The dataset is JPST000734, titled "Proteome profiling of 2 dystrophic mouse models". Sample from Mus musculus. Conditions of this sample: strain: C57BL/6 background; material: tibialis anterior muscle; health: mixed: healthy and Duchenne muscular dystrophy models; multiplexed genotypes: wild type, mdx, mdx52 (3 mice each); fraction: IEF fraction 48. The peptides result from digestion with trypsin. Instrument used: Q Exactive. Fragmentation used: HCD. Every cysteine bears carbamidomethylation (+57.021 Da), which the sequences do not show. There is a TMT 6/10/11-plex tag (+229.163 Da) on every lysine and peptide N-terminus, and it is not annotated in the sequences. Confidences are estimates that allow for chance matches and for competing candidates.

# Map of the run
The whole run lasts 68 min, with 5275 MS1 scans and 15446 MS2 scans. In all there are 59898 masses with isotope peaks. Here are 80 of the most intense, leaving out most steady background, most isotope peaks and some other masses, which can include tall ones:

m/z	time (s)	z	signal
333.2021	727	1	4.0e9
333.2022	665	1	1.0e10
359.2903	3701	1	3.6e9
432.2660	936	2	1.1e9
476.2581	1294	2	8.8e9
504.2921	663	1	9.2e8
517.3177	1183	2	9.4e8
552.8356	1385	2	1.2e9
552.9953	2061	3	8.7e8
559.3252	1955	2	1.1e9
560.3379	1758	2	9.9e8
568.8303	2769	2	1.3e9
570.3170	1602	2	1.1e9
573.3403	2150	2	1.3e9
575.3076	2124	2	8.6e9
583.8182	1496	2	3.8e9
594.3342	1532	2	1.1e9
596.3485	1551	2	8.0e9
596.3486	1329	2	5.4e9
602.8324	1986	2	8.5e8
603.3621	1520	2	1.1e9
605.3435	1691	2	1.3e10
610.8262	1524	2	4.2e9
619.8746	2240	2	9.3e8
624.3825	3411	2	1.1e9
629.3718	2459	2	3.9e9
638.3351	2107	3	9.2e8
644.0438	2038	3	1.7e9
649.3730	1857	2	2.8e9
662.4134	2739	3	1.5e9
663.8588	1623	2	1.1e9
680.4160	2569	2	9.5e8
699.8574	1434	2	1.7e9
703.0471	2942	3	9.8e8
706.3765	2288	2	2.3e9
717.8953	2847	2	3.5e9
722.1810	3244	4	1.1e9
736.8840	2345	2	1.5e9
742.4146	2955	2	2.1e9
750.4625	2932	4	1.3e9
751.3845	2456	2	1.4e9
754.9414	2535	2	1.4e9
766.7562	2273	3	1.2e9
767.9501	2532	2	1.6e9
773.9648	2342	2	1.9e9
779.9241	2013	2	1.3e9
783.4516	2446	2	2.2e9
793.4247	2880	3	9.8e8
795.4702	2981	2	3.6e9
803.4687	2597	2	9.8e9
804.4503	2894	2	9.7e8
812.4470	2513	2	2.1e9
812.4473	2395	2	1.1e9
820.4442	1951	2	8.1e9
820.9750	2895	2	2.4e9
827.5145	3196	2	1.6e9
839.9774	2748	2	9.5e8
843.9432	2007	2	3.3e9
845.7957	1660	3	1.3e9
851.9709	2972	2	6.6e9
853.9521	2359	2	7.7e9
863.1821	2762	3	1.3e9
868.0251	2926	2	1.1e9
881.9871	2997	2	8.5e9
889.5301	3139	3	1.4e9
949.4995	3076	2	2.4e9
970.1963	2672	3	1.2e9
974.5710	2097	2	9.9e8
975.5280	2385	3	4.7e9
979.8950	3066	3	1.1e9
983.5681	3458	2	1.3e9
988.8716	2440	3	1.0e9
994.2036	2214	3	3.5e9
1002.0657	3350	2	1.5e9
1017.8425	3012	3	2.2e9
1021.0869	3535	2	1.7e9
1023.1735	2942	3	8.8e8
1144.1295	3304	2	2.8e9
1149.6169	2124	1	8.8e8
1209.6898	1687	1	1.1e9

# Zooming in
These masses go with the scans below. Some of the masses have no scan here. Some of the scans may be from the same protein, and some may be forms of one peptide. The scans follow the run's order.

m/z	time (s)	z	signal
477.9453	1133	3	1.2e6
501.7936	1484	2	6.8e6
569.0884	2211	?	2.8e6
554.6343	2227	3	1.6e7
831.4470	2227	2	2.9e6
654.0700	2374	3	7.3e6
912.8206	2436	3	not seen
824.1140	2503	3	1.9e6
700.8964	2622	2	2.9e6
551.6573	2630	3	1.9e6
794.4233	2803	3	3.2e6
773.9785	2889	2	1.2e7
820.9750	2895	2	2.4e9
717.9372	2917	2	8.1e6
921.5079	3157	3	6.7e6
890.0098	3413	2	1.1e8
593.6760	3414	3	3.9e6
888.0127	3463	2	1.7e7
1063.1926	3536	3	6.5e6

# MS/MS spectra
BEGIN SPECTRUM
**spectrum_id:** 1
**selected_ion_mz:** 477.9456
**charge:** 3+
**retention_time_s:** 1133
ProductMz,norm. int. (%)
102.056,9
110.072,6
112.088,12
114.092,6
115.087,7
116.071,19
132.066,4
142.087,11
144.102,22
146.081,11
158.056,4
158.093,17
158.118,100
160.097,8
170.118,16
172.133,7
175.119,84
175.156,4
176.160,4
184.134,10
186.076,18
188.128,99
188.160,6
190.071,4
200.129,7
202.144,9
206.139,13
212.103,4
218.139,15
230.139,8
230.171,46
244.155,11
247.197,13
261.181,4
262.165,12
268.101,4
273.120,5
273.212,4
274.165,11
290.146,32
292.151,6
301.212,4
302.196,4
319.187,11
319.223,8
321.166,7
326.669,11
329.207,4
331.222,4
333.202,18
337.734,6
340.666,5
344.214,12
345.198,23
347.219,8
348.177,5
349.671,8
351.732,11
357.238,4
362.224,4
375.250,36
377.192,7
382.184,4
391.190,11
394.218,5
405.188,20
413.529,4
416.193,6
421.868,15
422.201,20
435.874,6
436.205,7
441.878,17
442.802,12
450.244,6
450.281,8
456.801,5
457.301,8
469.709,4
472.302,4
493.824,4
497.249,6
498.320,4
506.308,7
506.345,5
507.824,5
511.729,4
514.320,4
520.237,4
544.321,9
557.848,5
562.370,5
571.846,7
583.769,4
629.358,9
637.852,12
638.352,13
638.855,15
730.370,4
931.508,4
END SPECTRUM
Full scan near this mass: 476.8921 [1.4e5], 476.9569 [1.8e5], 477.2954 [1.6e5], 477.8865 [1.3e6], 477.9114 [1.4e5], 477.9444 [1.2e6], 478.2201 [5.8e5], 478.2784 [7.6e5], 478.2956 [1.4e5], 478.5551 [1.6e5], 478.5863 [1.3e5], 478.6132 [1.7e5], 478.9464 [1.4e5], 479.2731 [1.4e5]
Peaks accounted for: y1 +R 175.119, y2 +D 290.146, y4 +TE 520.237, y6 +PI 730.370, y7(2+) +K 544.321, b1 +D 345.198, b2(2+) +K 351.732, b4(2+) +PI 456.801, b6(2+) +TE 571.846, b7(2+) +D 629.358, y1-NH3 158.093, y2-NH3 273.120, b5-H2O(2+) 498.320, Imm-E 102.056, Imm-R-NH3 112.088, intact tag 230.171
Sequence: DKPITEDR, strong

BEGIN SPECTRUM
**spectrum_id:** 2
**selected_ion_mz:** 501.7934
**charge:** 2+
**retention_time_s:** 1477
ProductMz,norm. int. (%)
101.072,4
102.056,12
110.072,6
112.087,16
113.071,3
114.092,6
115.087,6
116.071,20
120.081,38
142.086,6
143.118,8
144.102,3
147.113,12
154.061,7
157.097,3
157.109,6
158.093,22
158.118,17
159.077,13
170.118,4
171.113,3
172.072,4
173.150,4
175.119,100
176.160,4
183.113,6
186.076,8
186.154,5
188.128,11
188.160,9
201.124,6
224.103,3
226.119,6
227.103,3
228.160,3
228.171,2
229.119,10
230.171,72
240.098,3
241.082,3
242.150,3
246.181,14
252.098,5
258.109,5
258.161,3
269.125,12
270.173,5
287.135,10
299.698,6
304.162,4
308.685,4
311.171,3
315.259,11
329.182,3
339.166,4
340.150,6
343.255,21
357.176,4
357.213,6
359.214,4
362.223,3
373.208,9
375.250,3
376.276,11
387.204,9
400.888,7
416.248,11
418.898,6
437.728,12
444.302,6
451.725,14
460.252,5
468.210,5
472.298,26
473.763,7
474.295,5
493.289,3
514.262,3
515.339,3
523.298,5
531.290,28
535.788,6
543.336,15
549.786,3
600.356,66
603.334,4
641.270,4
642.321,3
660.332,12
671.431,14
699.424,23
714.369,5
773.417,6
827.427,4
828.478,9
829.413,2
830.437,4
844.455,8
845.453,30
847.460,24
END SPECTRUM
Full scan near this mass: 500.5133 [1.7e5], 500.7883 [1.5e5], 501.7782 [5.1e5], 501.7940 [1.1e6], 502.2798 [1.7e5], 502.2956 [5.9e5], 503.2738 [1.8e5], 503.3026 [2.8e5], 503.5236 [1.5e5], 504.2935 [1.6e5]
Peaks accounted for: y1 +R 175.119, y2 +E 304.162, y4 +GV 460.252, y5 +A 531.290, y6 +E 660.332, b1 +L 343.255, b2 +E 472.298, b3 +A 543.336, b4 +G 600.356, b5 +V 699.424, y1-H2O 157.109, y1-NH3 158.093, y2-NH3 287.135, y5-NH3 514.262, y6-H2O 642.321, a1 315.259, a2 444.302, a3 515.339, a5 671.431, int. EAG-H2O 240.098, int. EAG 258.109, int. EAGV 357.176, Imm-E 102.056, Imm-R-NH3 112.087, intact tag 230.171
Sequence: LEAGVER, very strong

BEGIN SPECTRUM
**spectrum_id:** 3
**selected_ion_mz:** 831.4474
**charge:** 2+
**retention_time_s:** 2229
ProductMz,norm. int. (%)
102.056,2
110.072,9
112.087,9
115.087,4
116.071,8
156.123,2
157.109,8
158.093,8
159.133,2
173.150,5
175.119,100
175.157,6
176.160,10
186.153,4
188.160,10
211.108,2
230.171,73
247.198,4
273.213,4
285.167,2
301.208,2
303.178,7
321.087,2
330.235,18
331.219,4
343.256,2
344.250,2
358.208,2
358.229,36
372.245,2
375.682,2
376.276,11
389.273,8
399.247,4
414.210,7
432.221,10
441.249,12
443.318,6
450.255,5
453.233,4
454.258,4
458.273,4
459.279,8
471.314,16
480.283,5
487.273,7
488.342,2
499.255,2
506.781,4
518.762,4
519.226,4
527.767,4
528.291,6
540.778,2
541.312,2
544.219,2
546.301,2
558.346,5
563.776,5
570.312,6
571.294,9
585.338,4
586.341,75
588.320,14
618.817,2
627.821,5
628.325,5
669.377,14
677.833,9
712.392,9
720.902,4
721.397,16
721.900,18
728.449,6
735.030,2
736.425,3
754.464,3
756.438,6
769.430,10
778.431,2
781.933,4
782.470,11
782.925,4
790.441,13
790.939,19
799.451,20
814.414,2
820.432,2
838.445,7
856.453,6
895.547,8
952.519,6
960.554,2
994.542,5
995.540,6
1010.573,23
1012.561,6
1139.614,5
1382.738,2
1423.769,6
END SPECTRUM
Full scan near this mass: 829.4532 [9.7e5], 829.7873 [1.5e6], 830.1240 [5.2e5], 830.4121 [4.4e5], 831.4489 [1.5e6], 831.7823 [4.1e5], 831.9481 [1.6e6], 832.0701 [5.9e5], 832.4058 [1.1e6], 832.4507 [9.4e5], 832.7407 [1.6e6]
Peaks accounted for: y1 +R 175.119, y2 +R 331.219, y3 +Q 459.279, y4 +E 588.320, b1 +Q 358.229, b2 +L 471.314, b3 +D 586.341, y1-H2O 157.109, y1-NH3 158.093, y4-H2O 570.312, y4-NH3 571.294, y8-CH4SO 1012.561, b4-CH4SO 669.377, b6-CH4SO 895.547, b7-CH4SO 1010.573, b8-CH4SO 1139.614, b10-CH4SO 1423.769, a1 330.235, a2 443.318, a3 558.346, p-CH4SO(2+) 799.451, int. EQR 414.210, Imm-E 102.056, Imm-R-NH3 112.087, intact tag 230.171
Sequence: QLDM[+15.9949]ILDEQRR, very strong

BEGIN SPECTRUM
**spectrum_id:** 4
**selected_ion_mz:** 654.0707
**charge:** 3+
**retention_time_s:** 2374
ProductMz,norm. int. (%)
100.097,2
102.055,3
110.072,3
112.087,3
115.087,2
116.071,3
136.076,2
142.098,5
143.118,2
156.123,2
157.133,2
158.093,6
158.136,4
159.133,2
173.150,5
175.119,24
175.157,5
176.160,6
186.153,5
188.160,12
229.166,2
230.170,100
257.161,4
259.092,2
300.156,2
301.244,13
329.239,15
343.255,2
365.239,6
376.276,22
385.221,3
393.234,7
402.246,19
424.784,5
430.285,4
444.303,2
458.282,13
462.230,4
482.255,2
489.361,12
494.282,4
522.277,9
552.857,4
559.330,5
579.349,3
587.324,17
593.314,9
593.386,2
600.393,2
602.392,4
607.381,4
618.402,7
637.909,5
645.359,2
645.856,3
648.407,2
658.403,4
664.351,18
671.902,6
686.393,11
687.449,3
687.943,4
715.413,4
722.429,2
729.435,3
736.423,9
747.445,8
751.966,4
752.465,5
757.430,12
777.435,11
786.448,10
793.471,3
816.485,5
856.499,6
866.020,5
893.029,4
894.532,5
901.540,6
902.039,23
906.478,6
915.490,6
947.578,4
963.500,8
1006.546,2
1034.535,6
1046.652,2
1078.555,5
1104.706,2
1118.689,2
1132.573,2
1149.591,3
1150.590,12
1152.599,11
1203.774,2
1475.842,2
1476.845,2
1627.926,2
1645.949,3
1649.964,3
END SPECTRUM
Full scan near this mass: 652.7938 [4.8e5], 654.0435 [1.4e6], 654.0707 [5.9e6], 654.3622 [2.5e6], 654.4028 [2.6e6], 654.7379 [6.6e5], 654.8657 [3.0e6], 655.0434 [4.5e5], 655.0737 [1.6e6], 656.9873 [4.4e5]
Peaks accounted for: y1 +K 376.276, y2 +I 489.361, y3 +E 618.402, y4 +E 747.445, y5 +K 1104.706, y5(2+) 552.857, y6 +V 1203.774, y6(2+) 602.392, y7(2+) +A 637.909, y8(2+) +V 687.449, y9(2+) +E 751.966, y10(2+) +E 816.485, b1 +V 329.239, b2 +E 458.282, b3 +E 587.324, b4 +V 686.393, b5 +A 757.430, b6 +V 856.499, b7(2+) +K 607.381, b8(2+) +E 671.902, b9(2+) +E 736.423, y3-H2O 600.393, y4-H2O 729.435, y6-H2O(2+) 593.386, a1 301.244, a2 430.285, a3 559.330, int. EVA 300.156, Imm-E 102.055, intact tag 230.170, y9(2+) M+1 752.465
Sequence: VEEVAVKEEIK, very strong
Probable second peptide in the scan: YEAALEGAVR, charge 2, m/z 654.36; its peaks: y1 175.119, y4 402.246, b2 522.277, b3 593.314, b4 664.351, y7 715.413, b5 777.435, y8 786.448, b6 906.478, y9 915.490, b7 963.500, b8 1034.535

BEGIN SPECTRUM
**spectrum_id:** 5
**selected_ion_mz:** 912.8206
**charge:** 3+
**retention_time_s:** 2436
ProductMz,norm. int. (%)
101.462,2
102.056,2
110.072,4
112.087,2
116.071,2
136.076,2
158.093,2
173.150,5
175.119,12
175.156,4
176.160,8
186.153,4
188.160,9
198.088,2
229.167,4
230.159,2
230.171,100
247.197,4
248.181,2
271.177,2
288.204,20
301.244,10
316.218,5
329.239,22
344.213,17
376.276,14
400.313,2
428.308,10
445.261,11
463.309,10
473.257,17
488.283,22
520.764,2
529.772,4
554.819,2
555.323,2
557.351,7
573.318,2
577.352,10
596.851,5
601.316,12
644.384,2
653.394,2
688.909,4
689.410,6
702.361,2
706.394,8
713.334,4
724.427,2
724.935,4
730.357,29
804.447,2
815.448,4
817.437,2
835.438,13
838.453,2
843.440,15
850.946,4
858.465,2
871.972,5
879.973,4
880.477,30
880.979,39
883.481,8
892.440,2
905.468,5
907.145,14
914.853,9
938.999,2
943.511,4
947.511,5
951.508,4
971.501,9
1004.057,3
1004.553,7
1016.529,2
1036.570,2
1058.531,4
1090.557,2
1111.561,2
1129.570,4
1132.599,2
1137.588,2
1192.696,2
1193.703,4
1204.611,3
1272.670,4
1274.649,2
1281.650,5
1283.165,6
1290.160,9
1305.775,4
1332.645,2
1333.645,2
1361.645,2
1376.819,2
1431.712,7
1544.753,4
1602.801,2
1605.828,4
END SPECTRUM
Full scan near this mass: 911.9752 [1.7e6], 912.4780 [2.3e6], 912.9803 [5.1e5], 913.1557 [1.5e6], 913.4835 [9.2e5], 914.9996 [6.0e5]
Peaks accounted for: y1 +K 376.276, y2 +S 463.309, y3 +N 577.352, y4 +E 706.394, y5 +E 835.438, y6 +K 1192.696, y6(2+) 596.851, y7 +L 1305.775, y7(2+) 653.394, y8 +A 1376.819, y8(2+) 688.909, y9(2+) +A 724.427, y10(2+) +C 804.447, y12(2+) +SA 883.481, y13(2+) +Q 947.511, y14(2+) +L 1004.057, y16(2+) +QE 1132.599, b1 +N 344.213, b2 +E 473.257, b3 +Q 601.316, b4 +E 730.357, b5 +L 843.440, b6 +Q 971.501, b7 +S 1058.531, b8 +A 1129.570, b12 1544.753, b13(2+) +K 951.508, y7-H2O(2+) 644.384, y13-NH3(2+) 938.999, b4-NH3 713.334, b8-H2O 1111.561, a1 316.218, a2 445.261, a3 573.318, a4 702.361, a5 815.448, a6 943.511, p-NH3(3+) 907.145, Imm-E 102.056, intact tag 230.171, y8(2+) M+1 689.410, y9(2+) M+1 724.935, y14(2+) M+1 1004.553
Sequence: NEQELQSACAALKEENSK, very strong

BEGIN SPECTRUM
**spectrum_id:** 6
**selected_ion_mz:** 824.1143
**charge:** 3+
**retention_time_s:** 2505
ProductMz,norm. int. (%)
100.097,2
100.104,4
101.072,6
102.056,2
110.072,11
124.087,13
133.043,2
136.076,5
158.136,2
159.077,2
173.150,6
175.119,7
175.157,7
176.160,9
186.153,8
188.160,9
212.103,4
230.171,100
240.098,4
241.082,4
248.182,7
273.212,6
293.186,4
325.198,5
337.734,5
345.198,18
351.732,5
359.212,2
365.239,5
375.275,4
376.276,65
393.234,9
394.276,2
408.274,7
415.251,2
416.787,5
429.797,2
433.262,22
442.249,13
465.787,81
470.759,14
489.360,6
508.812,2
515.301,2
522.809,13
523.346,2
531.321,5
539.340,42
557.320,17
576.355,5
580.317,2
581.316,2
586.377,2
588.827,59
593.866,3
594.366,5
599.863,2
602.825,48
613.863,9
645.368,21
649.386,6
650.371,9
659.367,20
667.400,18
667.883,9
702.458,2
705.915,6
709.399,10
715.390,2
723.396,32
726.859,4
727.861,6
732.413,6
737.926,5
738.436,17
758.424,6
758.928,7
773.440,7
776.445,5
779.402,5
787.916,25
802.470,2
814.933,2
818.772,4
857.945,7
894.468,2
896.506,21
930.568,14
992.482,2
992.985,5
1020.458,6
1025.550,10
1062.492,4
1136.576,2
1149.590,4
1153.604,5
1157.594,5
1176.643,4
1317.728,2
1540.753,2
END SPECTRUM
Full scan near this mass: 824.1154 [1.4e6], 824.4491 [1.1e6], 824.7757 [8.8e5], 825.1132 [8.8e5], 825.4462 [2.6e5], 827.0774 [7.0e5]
Peaks accounted for: y1 +K 376.276, y2 +Y 539.340, y3 +Q 667.400, y4 +A 738.436, y6 +AS 896.506, y7 +E 1025.550, y8 +Q 1153.604, y11 +NCL 1540.753, b1 +D 345.198, b2 +K 702.458, b2(2+) 351.732, b3(2+) +L 408.274, b4 +D 930.568, b4(2+) 465.787, b5(2+) +N 522.809, b6(2+) +C 602.825, b7 +L 1317.728, b7(2+) 659.367, b8(2+) +Q 723.396, b9(2+) +E 787.916, y3-H2O 649.386, y3-NH3 650.371, y8-NH3 1136.576, b9-NH3(2+) 779.402, b11-H2O(2+) 857.945, int. AS 159.077, int. KLD 586.377, Imm-Q 101.072, Imm-E 102.056, Imm-C(cam) 133.043, Imm-Y 136.076, intact tag 230.171
Sequence: DKLDNCLQEASAQYK, very strong

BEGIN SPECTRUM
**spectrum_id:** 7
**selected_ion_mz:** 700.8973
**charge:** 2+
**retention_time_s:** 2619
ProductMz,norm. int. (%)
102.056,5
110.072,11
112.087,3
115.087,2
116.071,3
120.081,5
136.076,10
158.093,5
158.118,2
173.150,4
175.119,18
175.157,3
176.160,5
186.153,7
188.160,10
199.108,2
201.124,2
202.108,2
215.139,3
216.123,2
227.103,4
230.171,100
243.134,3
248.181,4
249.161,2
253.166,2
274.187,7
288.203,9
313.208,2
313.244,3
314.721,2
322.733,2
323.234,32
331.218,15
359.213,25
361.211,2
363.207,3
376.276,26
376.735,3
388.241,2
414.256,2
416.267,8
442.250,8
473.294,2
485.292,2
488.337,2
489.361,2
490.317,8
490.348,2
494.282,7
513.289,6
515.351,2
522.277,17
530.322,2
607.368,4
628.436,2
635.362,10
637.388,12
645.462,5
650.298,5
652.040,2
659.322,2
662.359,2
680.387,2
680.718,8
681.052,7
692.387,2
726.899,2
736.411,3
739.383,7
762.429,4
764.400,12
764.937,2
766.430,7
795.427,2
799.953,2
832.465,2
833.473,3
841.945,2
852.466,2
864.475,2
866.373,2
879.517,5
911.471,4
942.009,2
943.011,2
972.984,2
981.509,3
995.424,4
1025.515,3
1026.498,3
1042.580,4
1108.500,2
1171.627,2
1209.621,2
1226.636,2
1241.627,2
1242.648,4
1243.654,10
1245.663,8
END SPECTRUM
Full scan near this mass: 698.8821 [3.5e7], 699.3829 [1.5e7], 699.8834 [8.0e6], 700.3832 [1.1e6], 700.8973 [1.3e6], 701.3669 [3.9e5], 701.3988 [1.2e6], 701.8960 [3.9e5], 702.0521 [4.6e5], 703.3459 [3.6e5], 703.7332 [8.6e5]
Peaks accounted for: y1 +K 376.276, y2 +N 490.317, y3 +F 637.388, y4 +E 766.430, y5 +L 879.517, y6 +Y 1042.580, b1 +E 359.213, b2 +Y 522.277, b3 +L 635.362, b4 +E 764.400, b5 +F 911.471, b6 +N 1025.515, y2-NH3 473.294, a1 331.218, a2 494.282, a3 607.368, a4 736.411, p-NH3(2+) 692.387, Imm-E 102.056, Imm-F 120.081, Imm-Y 136.076, intact tag 230.171
Sequence: EYLEFNK, very strong

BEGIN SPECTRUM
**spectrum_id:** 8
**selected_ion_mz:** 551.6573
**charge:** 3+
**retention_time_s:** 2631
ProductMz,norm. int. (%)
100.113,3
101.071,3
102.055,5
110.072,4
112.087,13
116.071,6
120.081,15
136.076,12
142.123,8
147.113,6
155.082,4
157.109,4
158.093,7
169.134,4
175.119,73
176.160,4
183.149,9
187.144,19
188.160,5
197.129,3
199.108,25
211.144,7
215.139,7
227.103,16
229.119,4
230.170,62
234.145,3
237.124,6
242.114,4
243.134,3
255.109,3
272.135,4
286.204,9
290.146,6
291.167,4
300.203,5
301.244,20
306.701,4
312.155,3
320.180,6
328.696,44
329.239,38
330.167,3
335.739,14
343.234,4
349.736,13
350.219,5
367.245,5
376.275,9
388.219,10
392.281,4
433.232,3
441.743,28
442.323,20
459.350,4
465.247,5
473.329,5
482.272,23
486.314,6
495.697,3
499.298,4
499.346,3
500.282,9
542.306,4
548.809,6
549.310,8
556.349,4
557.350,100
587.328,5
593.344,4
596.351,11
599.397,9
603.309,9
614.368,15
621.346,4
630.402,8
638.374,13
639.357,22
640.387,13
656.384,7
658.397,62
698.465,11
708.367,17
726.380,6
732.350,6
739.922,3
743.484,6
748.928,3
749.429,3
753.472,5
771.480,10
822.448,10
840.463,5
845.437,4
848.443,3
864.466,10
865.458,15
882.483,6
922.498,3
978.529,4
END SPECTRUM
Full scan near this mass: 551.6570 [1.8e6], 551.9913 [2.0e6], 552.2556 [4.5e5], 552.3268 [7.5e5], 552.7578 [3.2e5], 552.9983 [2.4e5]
Peaks accounted for: y1 +R 175.119, y2 +D 290.146, y5 +PLR 656.384, y5(2+) 328.696, y7 +PE 882.483, y7(2+) 441.743, y9(2+) +TI 548.809, b1 +V 329.239, b2 +I 442.323, b3 +D 557.350, b4 +T 658.397, b5 +I 771.480, b11(2+) 739.922, y1-H2O 157.109, y1-NH3 158.093, y2-H2O 272.135, y4-NH3 542.306, y5-H2O 638.374, y5-NH3 639.357, y5-NH3(2+) 320.180, y7-H2O 864.466, y7-NH3 865.458, y7-NH3(2+) 433.232, y8-NH3 978.529, b4-H2O 640.387, b5-H2O 753.472, a1 301.244, a4 630.402, a5 743.484, int. IP-CO 183.149, int. TI-CO 187.144, int. TI-H2O 197.129, int. PE-CO 199.108, int. IP 211.144, int. TI 215.139, int. PE 227.103, int. ID 229.119, int. IDT-H2O 312.155, int. IDT 330.167, int. PLR 367.245, int. PLRD 482.272, int. PEPLR 593.344, int. PEPLRD 708.367, Imm-E 102.055, Imm-R-NH3 112.087, intact tag 230.170
Sequence: VIDTIPEPLRDR, very strong

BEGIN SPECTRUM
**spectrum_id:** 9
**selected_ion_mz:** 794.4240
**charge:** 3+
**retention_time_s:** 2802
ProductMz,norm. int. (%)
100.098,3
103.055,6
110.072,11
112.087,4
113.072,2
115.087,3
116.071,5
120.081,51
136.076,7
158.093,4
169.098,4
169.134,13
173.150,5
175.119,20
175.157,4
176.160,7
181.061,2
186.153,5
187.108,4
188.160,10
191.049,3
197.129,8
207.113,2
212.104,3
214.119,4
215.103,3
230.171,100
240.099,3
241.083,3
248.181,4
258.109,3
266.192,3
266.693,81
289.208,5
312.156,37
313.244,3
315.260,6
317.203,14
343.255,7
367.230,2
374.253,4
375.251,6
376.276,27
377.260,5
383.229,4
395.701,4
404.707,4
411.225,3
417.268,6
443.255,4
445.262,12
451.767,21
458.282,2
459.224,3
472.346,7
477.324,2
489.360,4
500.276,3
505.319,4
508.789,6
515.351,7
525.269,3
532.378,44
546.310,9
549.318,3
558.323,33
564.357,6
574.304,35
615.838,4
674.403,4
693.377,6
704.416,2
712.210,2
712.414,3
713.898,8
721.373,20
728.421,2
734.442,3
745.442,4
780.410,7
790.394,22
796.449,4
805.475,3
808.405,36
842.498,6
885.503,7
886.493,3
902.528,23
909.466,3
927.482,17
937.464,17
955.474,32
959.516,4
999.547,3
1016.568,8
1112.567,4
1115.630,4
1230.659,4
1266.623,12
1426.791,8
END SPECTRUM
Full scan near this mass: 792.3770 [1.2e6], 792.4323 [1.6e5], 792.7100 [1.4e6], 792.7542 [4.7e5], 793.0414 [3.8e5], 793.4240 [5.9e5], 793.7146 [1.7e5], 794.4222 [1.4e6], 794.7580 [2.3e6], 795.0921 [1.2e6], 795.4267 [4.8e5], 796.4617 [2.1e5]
Peaks accounted for: y1 +R 175.119, y2 +K 532.378, y2(2+) 266.693, y4 +SD 734.442, y5 +A 805.475, y6 +P 902.528, y6(2+) 451.767, y7 +N 1016.568, y7(2+) 508.789, y8 +V 1115.630, y8(2+) 558.323, y9 +D 1230.659, y9(2+) 615.838, y11 +PV 1426.791, y11(2+) 713.898, b1 +S 317.203, b2 +Q 445.262, b3 +E 574.304, b4 +F 721.373, b5 +S 808.405, b6 +F 955.474, b9 +PVD 1266.623, y1-NH3 158.093, y2-NH3 515.351, y6-NH3 885.503, y6-NH3(2+) 443.255, y7-NH3 999.547, y7-NH3(2+) 500.276, y8-H2O(2+) 549.318, b5-H2O 790.394, b6-H2O 937.464, a1 289.208, a2 417.268, a3 546.310, a4 693.377, a5 780.410, a6 927.482, int. PA 169.098, int. PV-CO 169.134, int. VD-CO 187.108, int. PV 197.129, int. NP 212.104, int. VN 214.119, int. VD 215.103, int. QE-H2O 240.099, int. QE 258.109, int. PVD 312.156, int. PVDV 411.225, int. FPVD 459.224, int. PVDVN 525.269, int. PASDK 728.421, Imm-R-NH3 112.087, Imm-F 120.081, intact tag 230.171
Sequence: SQEFSFPVDVNPASDKR, very strong

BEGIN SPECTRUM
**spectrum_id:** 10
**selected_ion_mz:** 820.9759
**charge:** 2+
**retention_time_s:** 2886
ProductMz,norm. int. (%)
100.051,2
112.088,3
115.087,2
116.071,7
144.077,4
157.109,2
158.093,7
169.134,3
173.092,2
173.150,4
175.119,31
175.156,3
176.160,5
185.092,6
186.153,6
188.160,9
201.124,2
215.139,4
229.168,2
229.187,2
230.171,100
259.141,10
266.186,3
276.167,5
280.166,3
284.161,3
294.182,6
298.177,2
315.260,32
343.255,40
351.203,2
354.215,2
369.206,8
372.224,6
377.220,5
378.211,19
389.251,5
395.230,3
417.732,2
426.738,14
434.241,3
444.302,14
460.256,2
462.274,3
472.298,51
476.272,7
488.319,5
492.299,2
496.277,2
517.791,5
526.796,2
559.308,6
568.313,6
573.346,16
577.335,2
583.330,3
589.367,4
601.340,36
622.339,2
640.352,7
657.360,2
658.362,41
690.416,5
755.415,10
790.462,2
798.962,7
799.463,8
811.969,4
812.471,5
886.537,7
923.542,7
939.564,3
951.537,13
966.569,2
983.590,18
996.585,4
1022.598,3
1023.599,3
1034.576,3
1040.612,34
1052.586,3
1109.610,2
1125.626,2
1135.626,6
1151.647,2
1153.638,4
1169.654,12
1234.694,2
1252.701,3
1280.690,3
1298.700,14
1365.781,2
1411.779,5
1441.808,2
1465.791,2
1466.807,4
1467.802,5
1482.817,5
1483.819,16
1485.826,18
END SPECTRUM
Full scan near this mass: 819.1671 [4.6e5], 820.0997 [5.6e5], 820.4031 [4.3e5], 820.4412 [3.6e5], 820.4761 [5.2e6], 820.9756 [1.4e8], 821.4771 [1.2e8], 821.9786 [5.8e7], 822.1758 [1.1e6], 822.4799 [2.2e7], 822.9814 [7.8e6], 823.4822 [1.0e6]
Peaks accounted for: y1 +R 175.119, y2 +T 276.167, y3 +L 389.251, y4 +V 488.319, y5 +T 589.367, y6 +T 690.416, y8 +PV 886.537, y9 +P 983.590, y9(2+) 492.299, y10 +G 1040.612, y11 +E 1169.654, y12 +E 1298.700, b1 +L 343.255, b2 +E 472.298, b3 +E 601.340, b4 +G 658.362, b5 +P 755.415, b7 +PV 951.537, b8 +T 1052.586, b9 +T 1153.638, b10 +V 1252.701, b11 +L 1365.781, y1-H2O 157.109, y1-NH3 158.093, y2-NH3 259.141, y3-NH3 372.224, y9-NH3 966.569, y10-H2O 1022.598, y11-H2O 1151.647, y12-H2O 1280.690, b3-H2O 583.330, b4-H2O 640.352, b8-H2O 1034.576, b9-H2O 1135.626, b10-H2O 1234.694, a1 315.260, a2 444.302, a3 573.346, a7 923.542, p-H2O(2+) 811.969, int. VT 201.124, int. LT 215.139, int. PVT-H2O 280.166, int. PPV 294.182, int. PVT 298.177, int. GPPV 351.203, int. PPVT 395.230, int. PPVTT 496.277, Imm-R-NH3 112.088, intact tag 230.171, p-H2O(2+) M+1 812.471, y10-H2O M+1 1023.599
Sequence: LEEGPPVTTVLTR, very strong

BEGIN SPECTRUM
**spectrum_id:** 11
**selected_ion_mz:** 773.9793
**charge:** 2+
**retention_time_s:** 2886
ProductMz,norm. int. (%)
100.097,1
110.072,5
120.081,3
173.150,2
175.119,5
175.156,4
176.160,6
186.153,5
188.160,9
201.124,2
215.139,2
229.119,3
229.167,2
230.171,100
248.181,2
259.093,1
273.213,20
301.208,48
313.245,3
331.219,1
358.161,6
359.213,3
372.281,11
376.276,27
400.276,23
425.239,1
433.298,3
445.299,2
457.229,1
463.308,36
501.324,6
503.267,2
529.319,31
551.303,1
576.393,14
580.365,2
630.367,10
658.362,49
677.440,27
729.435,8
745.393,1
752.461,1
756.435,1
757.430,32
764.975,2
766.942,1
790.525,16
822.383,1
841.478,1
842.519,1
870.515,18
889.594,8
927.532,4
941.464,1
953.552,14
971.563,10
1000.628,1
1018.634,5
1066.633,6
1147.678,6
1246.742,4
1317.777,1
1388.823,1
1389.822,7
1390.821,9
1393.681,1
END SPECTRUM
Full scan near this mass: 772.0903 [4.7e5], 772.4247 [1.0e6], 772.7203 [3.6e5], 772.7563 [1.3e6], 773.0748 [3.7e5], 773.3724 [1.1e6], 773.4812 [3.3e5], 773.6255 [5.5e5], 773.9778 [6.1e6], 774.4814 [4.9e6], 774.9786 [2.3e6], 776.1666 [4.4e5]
Peaks accounted for: y1 +K 376.276, y2 +S 463.308, y3 +I 576.393, y4 +T 677.440, y5 +I 790.525, y6 +V 889.594, y6(2+) 445.299, y7 +E 1018.634, y8 +E 1147.678, y9 +V 1246.742, b1 +A 301.208, b2 +V 400.276, b3 +E 529.319, b4 +E 658.362, b5 +V 757.430, b6 +I 870.515, b7 +T 971.563, y7-H2O 1000.628, b7-H2O 953.552, b8-H2O 1066.633, a1 273.213, a2 372.281, a3 501.324, a4 630.367, a5 729.435, a6 842.519, p-H2O(2+) 764.975, int. IS 201.124, int. IT 215.139, int. VE 229.119, int. EE 259.093, int. VEE 358.161, int. VEEV 457.229, intact tag 230.171
Sequence: AVEEVITISK, very strong

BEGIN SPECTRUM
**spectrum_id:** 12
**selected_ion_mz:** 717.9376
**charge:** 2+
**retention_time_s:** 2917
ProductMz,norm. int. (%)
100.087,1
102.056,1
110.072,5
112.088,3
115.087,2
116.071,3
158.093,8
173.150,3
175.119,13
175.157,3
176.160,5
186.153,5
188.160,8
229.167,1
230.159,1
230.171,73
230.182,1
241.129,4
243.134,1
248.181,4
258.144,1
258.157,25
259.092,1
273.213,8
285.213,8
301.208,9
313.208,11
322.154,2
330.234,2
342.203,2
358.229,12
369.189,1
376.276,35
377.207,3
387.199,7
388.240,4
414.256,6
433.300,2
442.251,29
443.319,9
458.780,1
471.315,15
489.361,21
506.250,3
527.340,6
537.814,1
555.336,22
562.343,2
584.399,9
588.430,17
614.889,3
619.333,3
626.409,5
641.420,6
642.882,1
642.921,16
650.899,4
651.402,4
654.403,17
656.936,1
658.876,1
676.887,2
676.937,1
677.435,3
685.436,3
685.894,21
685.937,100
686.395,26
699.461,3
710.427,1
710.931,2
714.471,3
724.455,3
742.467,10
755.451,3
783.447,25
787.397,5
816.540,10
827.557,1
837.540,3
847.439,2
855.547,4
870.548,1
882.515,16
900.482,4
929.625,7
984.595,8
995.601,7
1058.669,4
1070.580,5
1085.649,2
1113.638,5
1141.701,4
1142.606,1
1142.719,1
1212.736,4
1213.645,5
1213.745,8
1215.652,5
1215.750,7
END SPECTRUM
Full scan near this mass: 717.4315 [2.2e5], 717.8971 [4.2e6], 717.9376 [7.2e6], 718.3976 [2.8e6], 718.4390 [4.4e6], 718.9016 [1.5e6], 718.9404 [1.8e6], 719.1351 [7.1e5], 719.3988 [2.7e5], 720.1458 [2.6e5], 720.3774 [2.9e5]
Peaks accounted for: y1 +K 376.276, y2 +L 489.361, y3 +V 588.430, y5 +VE 816.540, y6 +L 929.625, y7 +E 1058.669, b1 +M[+15.9949] 377.207, b2 +E 506.250, b3 +L 619.333, b5 +VE 847.439, y4-H2O 699.461, b2-CH4SO 442.251, b3-CH4SO 555.336, b4-CH4SO 654.403, b5-CH4SO 783.447, b6-CH4SO 882.515, b7-CH4SO 995.601, p-CH4SO(2+) 685.937, Imm-E 102.056, intact tag 230.171
Sequence: M[+15.9949]ELVEVLK, strong

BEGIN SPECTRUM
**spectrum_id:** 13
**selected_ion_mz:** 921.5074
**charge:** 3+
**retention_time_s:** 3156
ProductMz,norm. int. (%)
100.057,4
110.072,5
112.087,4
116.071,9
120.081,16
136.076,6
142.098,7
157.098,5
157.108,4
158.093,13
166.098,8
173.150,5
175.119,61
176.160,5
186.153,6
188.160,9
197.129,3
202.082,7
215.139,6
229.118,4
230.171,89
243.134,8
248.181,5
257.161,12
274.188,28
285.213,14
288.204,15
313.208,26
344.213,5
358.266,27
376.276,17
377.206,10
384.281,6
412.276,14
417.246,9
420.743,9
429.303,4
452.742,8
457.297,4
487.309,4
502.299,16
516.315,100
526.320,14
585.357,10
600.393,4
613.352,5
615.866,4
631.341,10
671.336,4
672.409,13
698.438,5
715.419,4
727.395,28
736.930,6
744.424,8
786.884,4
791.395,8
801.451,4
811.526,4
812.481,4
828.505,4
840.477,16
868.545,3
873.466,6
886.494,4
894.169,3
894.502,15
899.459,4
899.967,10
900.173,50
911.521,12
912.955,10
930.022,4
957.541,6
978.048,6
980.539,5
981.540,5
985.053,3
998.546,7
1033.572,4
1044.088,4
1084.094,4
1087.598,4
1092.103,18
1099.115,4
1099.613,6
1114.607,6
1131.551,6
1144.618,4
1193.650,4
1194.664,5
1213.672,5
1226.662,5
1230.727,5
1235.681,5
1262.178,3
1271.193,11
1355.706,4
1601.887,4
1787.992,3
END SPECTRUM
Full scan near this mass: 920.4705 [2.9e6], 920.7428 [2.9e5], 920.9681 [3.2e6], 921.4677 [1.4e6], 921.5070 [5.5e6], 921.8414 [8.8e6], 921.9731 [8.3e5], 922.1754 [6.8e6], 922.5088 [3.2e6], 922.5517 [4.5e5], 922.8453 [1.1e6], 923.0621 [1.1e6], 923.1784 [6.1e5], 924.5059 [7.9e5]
Peaks accounted for: y1 +R 175.119, y2 +V 274.188, y3 +E[+14.0157] 417.246, y4 +V 516.315, y5 +D 631.341, y6 +I 744.424, y7 +E 873.466, y8 +K 1230.727, y8(2+) 615.866, y9(2+) +L 672.409, y10(2+) +E 736.930, y11 +E 1601.887, y11(2+) 801.451, y13 +SV 1787.992, y13(2+) 894.502, y14(2+) +A 930.022, y19(2+) 1193.650, b1 +M[+15.9949] 377.206, b5 791.395, y1-H2O 157.108, y1-NH3 158.093, y2-NH3 257.161, y6-NH3 727.395, y15-NH3(2+) 978.048, b2-CH4SO 412.276, b3-CH4SO 526.320, b4-CH4SO 613.352, b6-CH4SO 840.477, b7-CH4SO 911.521, b8-CH4SO 998.546, b10-CH4SO 1226.662, b11-CH4SO 1355.706, p-CH4SO(3+) 900.173, int. ELK 600.393, int. KEID 715.419, Imm-R-NH3 112.087, intact tag 230.171
Sequence: M[+15.9949]VNSNLASVEELKEIDVE[+14.0157]VR, strong

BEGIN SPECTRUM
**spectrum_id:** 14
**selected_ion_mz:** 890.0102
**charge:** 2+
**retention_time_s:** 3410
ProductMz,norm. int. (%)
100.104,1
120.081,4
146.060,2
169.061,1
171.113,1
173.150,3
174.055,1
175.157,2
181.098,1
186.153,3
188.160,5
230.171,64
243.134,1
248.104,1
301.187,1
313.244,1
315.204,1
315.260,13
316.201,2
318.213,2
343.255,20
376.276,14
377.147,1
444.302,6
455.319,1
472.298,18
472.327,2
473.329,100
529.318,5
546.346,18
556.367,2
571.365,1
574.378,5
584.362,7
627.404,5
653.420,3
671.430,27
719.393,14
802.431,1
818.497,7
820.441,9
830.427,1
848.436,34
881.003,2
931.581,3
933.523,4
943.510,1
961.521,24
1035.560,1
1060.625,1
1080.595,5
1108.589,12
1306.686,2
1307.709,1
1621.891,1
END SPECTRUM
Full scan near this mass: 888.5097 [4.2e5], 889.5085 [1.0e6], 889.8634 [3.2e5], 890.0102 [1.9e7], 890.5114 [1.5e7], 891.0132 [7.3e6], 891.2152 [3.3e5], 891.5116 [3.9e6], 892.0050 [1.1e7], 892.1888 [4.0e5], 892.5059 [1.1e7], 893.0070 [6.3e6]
Peaks accounted for: y1 +K 376.276, y2 +P 473.329, y3 +T 574.378, y4 +P 671.430, y5 +F 818.497, y6 +L 931.581, y7 +E 1060.625, b1 +L 343.255, b2 +E 472.298, b3 +G 529.318, b4 +W[+3.9949] 719.393, b5 +E 848.436, b6 +L 961.521, b7 +F 1108.589, b9 +PT 1306.686, y2-H2O 455.319, y3-H2O 556.367, y4-H2O 653.420, b5-H2O 830.427, b6-H2O 943.510, a1 315.260, a2 444.302, a5 820.441, a6 933.523, a7 1080.595, p-H2O(2+) 881.003, int. EL 243.134, int. GW[+3.9949] 248.104, int. EGW[+3.9949] 377.147, Imm-F 120.081, intact tag 230.171
Sequence: LEGW[+3.9949]ELFPTPK, strong

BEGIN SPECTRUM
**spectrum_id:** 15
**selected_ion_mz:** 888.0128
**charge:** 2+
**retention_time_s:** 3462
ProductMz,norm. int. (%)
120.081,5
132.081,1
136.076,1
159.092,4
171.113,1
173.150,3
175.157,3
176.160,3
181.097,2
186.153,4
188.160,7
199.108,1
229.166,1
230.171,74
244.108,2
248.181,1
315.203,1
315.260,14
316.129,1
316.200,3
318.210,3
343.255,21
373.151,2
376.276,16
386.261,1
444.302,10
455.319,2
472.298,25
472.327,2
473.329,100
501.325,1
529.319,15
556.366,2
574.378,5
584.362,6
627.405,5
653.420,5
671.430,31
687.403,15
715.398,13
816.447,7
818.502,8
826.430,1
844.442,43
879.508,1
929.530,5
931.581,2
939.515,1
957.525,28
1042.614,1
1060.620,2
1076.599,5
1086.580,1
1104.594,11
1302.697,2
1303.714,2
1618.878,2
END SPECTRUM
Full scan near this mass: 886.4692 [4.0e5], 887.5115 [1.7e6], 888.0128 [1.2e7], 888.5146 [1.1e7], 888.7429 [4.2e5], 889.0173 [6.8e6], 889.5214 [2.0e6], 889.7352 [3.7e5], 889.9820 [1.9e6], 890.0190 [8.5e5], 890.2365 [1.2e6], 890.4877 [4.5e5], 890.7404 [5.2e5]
Against scan 14, the neutral mass is about 3.99 Da lighter. Recurring here: scan 14's b3, y1, y2, y3, y4, y5, y6 and y7. Moved by the same mass: scan 14's b4 to 715.398, b5 to 844.442, b6 to 957.525, b7 to 1104.594, b9 to 1302.697.
Peaks accounted for: y1 +K 376.276, y2 +P 473.329, y3 +T 574.378, y4 +P 671.430, y5 +F 818.502, y6 +L 931.581, y7 +E 1060.620, b1 +L 343.255, b2 +E 472.298, b3 +G 529.319, b4 +W 715.398, b5 +E 844.442, b6 +L 957.525, b7 +F 1104.594, b9 +PT 1302.697, y2-H2O 455.319, y3-H2O 556.366, y4-H2O 653.420, y7-H2O 1042.614, b5-H2O 826.430, b6-H2O 939.515, b7-H2O 1086.580, a1 315.260, a2 444.302, a3 501.325, a4 687.403, a5 816.447, a6 929.530, a7 1076.599, int. PT-CO 171.113, int. PT-H2O 181.097, int. PT 199.108, int. GW 244.108, int. WE 316.129, int. EGW 373.151, Imm-F 120.081, Imm-W 159.092, intact tag 230.171
Sequence: LEGWELFPTPK, very strong

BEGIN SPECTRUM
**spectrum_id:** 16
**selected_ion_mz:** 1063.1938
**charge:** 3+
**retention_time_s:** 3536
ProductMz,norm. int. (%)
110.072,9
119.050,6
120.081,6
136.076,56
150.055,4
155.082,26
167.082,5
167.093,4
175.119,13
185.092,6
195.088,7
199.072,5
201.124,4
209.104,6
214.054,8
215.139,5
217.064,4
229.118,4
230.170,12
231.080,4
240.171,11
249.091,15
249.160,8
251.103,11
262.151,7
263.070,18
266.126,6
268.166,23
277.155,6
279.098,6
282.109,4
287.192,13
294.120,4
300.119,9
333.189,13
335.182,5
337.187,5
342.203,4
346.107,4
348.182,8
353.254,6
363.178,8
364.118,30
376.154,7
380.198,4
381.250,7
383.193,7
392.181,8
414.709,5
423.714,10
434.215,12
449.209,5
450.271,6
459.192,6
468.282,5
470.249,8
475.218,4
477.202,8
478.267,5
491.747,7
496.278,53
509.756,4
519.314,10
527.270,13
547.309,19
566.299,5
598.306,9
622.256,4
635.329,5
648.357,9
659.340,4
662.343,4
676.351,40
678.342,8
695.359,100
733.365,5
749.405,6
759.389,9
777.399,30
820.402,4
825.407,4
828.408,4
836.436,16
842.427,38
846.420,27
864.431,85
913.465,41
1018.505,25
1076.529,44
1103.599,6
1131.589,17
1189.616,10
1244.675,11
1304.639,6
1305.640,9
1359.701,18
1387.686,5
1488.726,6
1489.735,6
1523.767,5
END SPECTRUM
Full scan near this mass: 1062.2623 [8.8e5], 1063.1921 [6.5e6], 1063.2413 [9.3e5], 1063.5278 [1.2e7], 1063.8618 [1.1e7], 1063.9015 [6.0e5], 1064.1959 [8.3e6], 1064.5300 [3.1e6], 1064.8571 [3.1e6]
Peaks accounted for: y1 +R 175.119, y2 +S 262.151, y3 +A 333.189, y4 +H 470.249, y5 +G 527.270, y6 +A 598.306, y7 +P 695.359, y7(2+) 348.182, y8 +F 842.427, y9 +A 913.465, y10 +Y 1076.529, y11 +I 1189.616, y12 +D 1304.639, b1 +G 287.192, b3 +PY 547.309, b4 +E 676.351, b5 +T 777.399, b6 +S 864.431, b8 +PG 1018.505, b9 +L 1131.589, b10 +L 1244.675, b11 +D 1359.701, y8-NH3 825.407, y13-CH4SO 1387.686, y14-CH4SO 1488.726, b5-H2O 759.389, b6-H2O 846.420, a3 519.314, a4 648.357, a5 749.405, a6 836.436, a9 1103.599, int. PG 155.082, int. SP-H2O 167.082, int. GH-CO 167.093, int. SP 185.092, int. GH 195.088, int. LD-CO 201.124, int. HA 209.104, int. LT 215.139, int. LD 229.118, int. TM[+15.9949]-H2O 231.080, int. TM[+15.9949] 249.091, int. YL-CO 249.160, int. DY-CO 251.103, int. M[+15.9949]D 263.070, int. AGH 266.126, int. PGL 268.166, int. YL 277.155, int. DY 279.098, int. LLD 342.203, int. TM[+15.9949]D-H2O 346.107, int. PAGH 363.178, int. TM[+15.9949]D 364.118, int. M[+15.9949]DI 376.154, int. PGLL 381.250, int. LDY 392.181, int. PAGHA 434.215, int. LTM[+15.9949]D 477.202, int. PGLLD 496.278, int. PGLLDY 659.340, Imm-H 110.072, Imm-F 120.081, Imm-Y 136.076, intact tag 230.170, y12 M+1 1305.640, y14-CH4SO M+1 1489.735
Sequence: GPYETSPGLLDYLTM[+15.9949]DIYAFPAGHASR, very strong

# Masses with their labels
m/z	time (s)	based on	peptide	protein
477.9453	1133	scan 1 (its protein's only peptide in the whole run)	DKPITEDR	Mki67 (rests on one peptide)
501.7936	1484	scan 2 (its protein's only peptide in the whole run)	LEAGVER	Khdc3 (or a close relative) (rests on one peptide)
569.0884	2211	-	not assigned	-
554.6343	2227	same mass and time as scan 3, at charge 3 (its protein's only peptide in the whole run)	QLDM[+15.9949]ILDEQRR	Lman1 (rests on one peptide)
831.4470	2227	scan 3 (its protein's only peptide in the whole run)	QLDM[+15.9949]ILDEQRR	Lman1 (rests on one peptide)
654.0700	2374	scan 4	VEEVAVKEEIK	Nefm
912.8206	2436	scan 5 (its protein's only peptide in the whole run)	NEQELQSACAALKEENSK	Golgb1 (rests on one peptide)
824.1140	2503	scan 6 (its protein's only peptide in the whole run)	DKLDNCLQEASAQYK	Ghdc (rests on one peptide)
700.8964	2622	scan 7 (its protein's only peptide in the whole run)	EYLEFNK	Cep20 (rests on one peptide)
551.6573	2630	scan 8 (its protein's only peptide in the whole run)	VIDTIPEPLRDR	Lonp1 (rests on one peptide)
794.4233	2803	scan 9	SQEFSFPVDVNPASDKR	Ankhd1
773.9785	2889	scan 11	AVEEVITISK	Nefm
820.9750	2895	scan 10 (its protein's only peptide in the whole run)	LEEGPPVTTVLTR	Pdha1 (rests on one peptide)
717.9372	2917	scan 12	M[+15.9949]ELVEVLK	Ndufa12
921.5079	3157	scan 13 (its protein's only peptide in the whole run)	M[+15.9949]VNSNLASVEELKEIDVE[+14.0157]VR	Pdha1 (rests on one peptide)
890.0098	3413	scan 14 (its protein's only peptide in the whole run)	LEGW[+3.9949]ELFPTPK	Ndufa11 (rests on one peptide)
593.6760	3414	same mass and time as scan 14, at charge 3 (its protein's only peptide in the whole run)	LEGW[+3.9949]ELFPTPK	Ndufa11 (rests on one peptide)
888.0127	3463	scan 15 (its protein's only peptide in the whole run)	LEGWELFPTPK	Ndufa11 (rests on one peptide)
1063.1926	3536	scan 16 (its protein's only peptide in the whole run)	GPYETSPGLLDYLTM[+15.9949]DIYAFPAGHASR	Plpp7 (rests on one peptide)

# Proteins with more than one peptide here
- Scans 4 and 11: 2 peptides of Neurofilament medium polypeptide (Nefm, P08553). These scans cover residues 586-596 and 675-684 of its 848 residues.
- Scans 10 and 13: 2 peptides of Pyruvate dehydrogenase E1 component subunit alpha, somatic form, mitochondrial (Pdha1, P35486). These scans cover residues 46-58 and 324-343 of its 390 residues.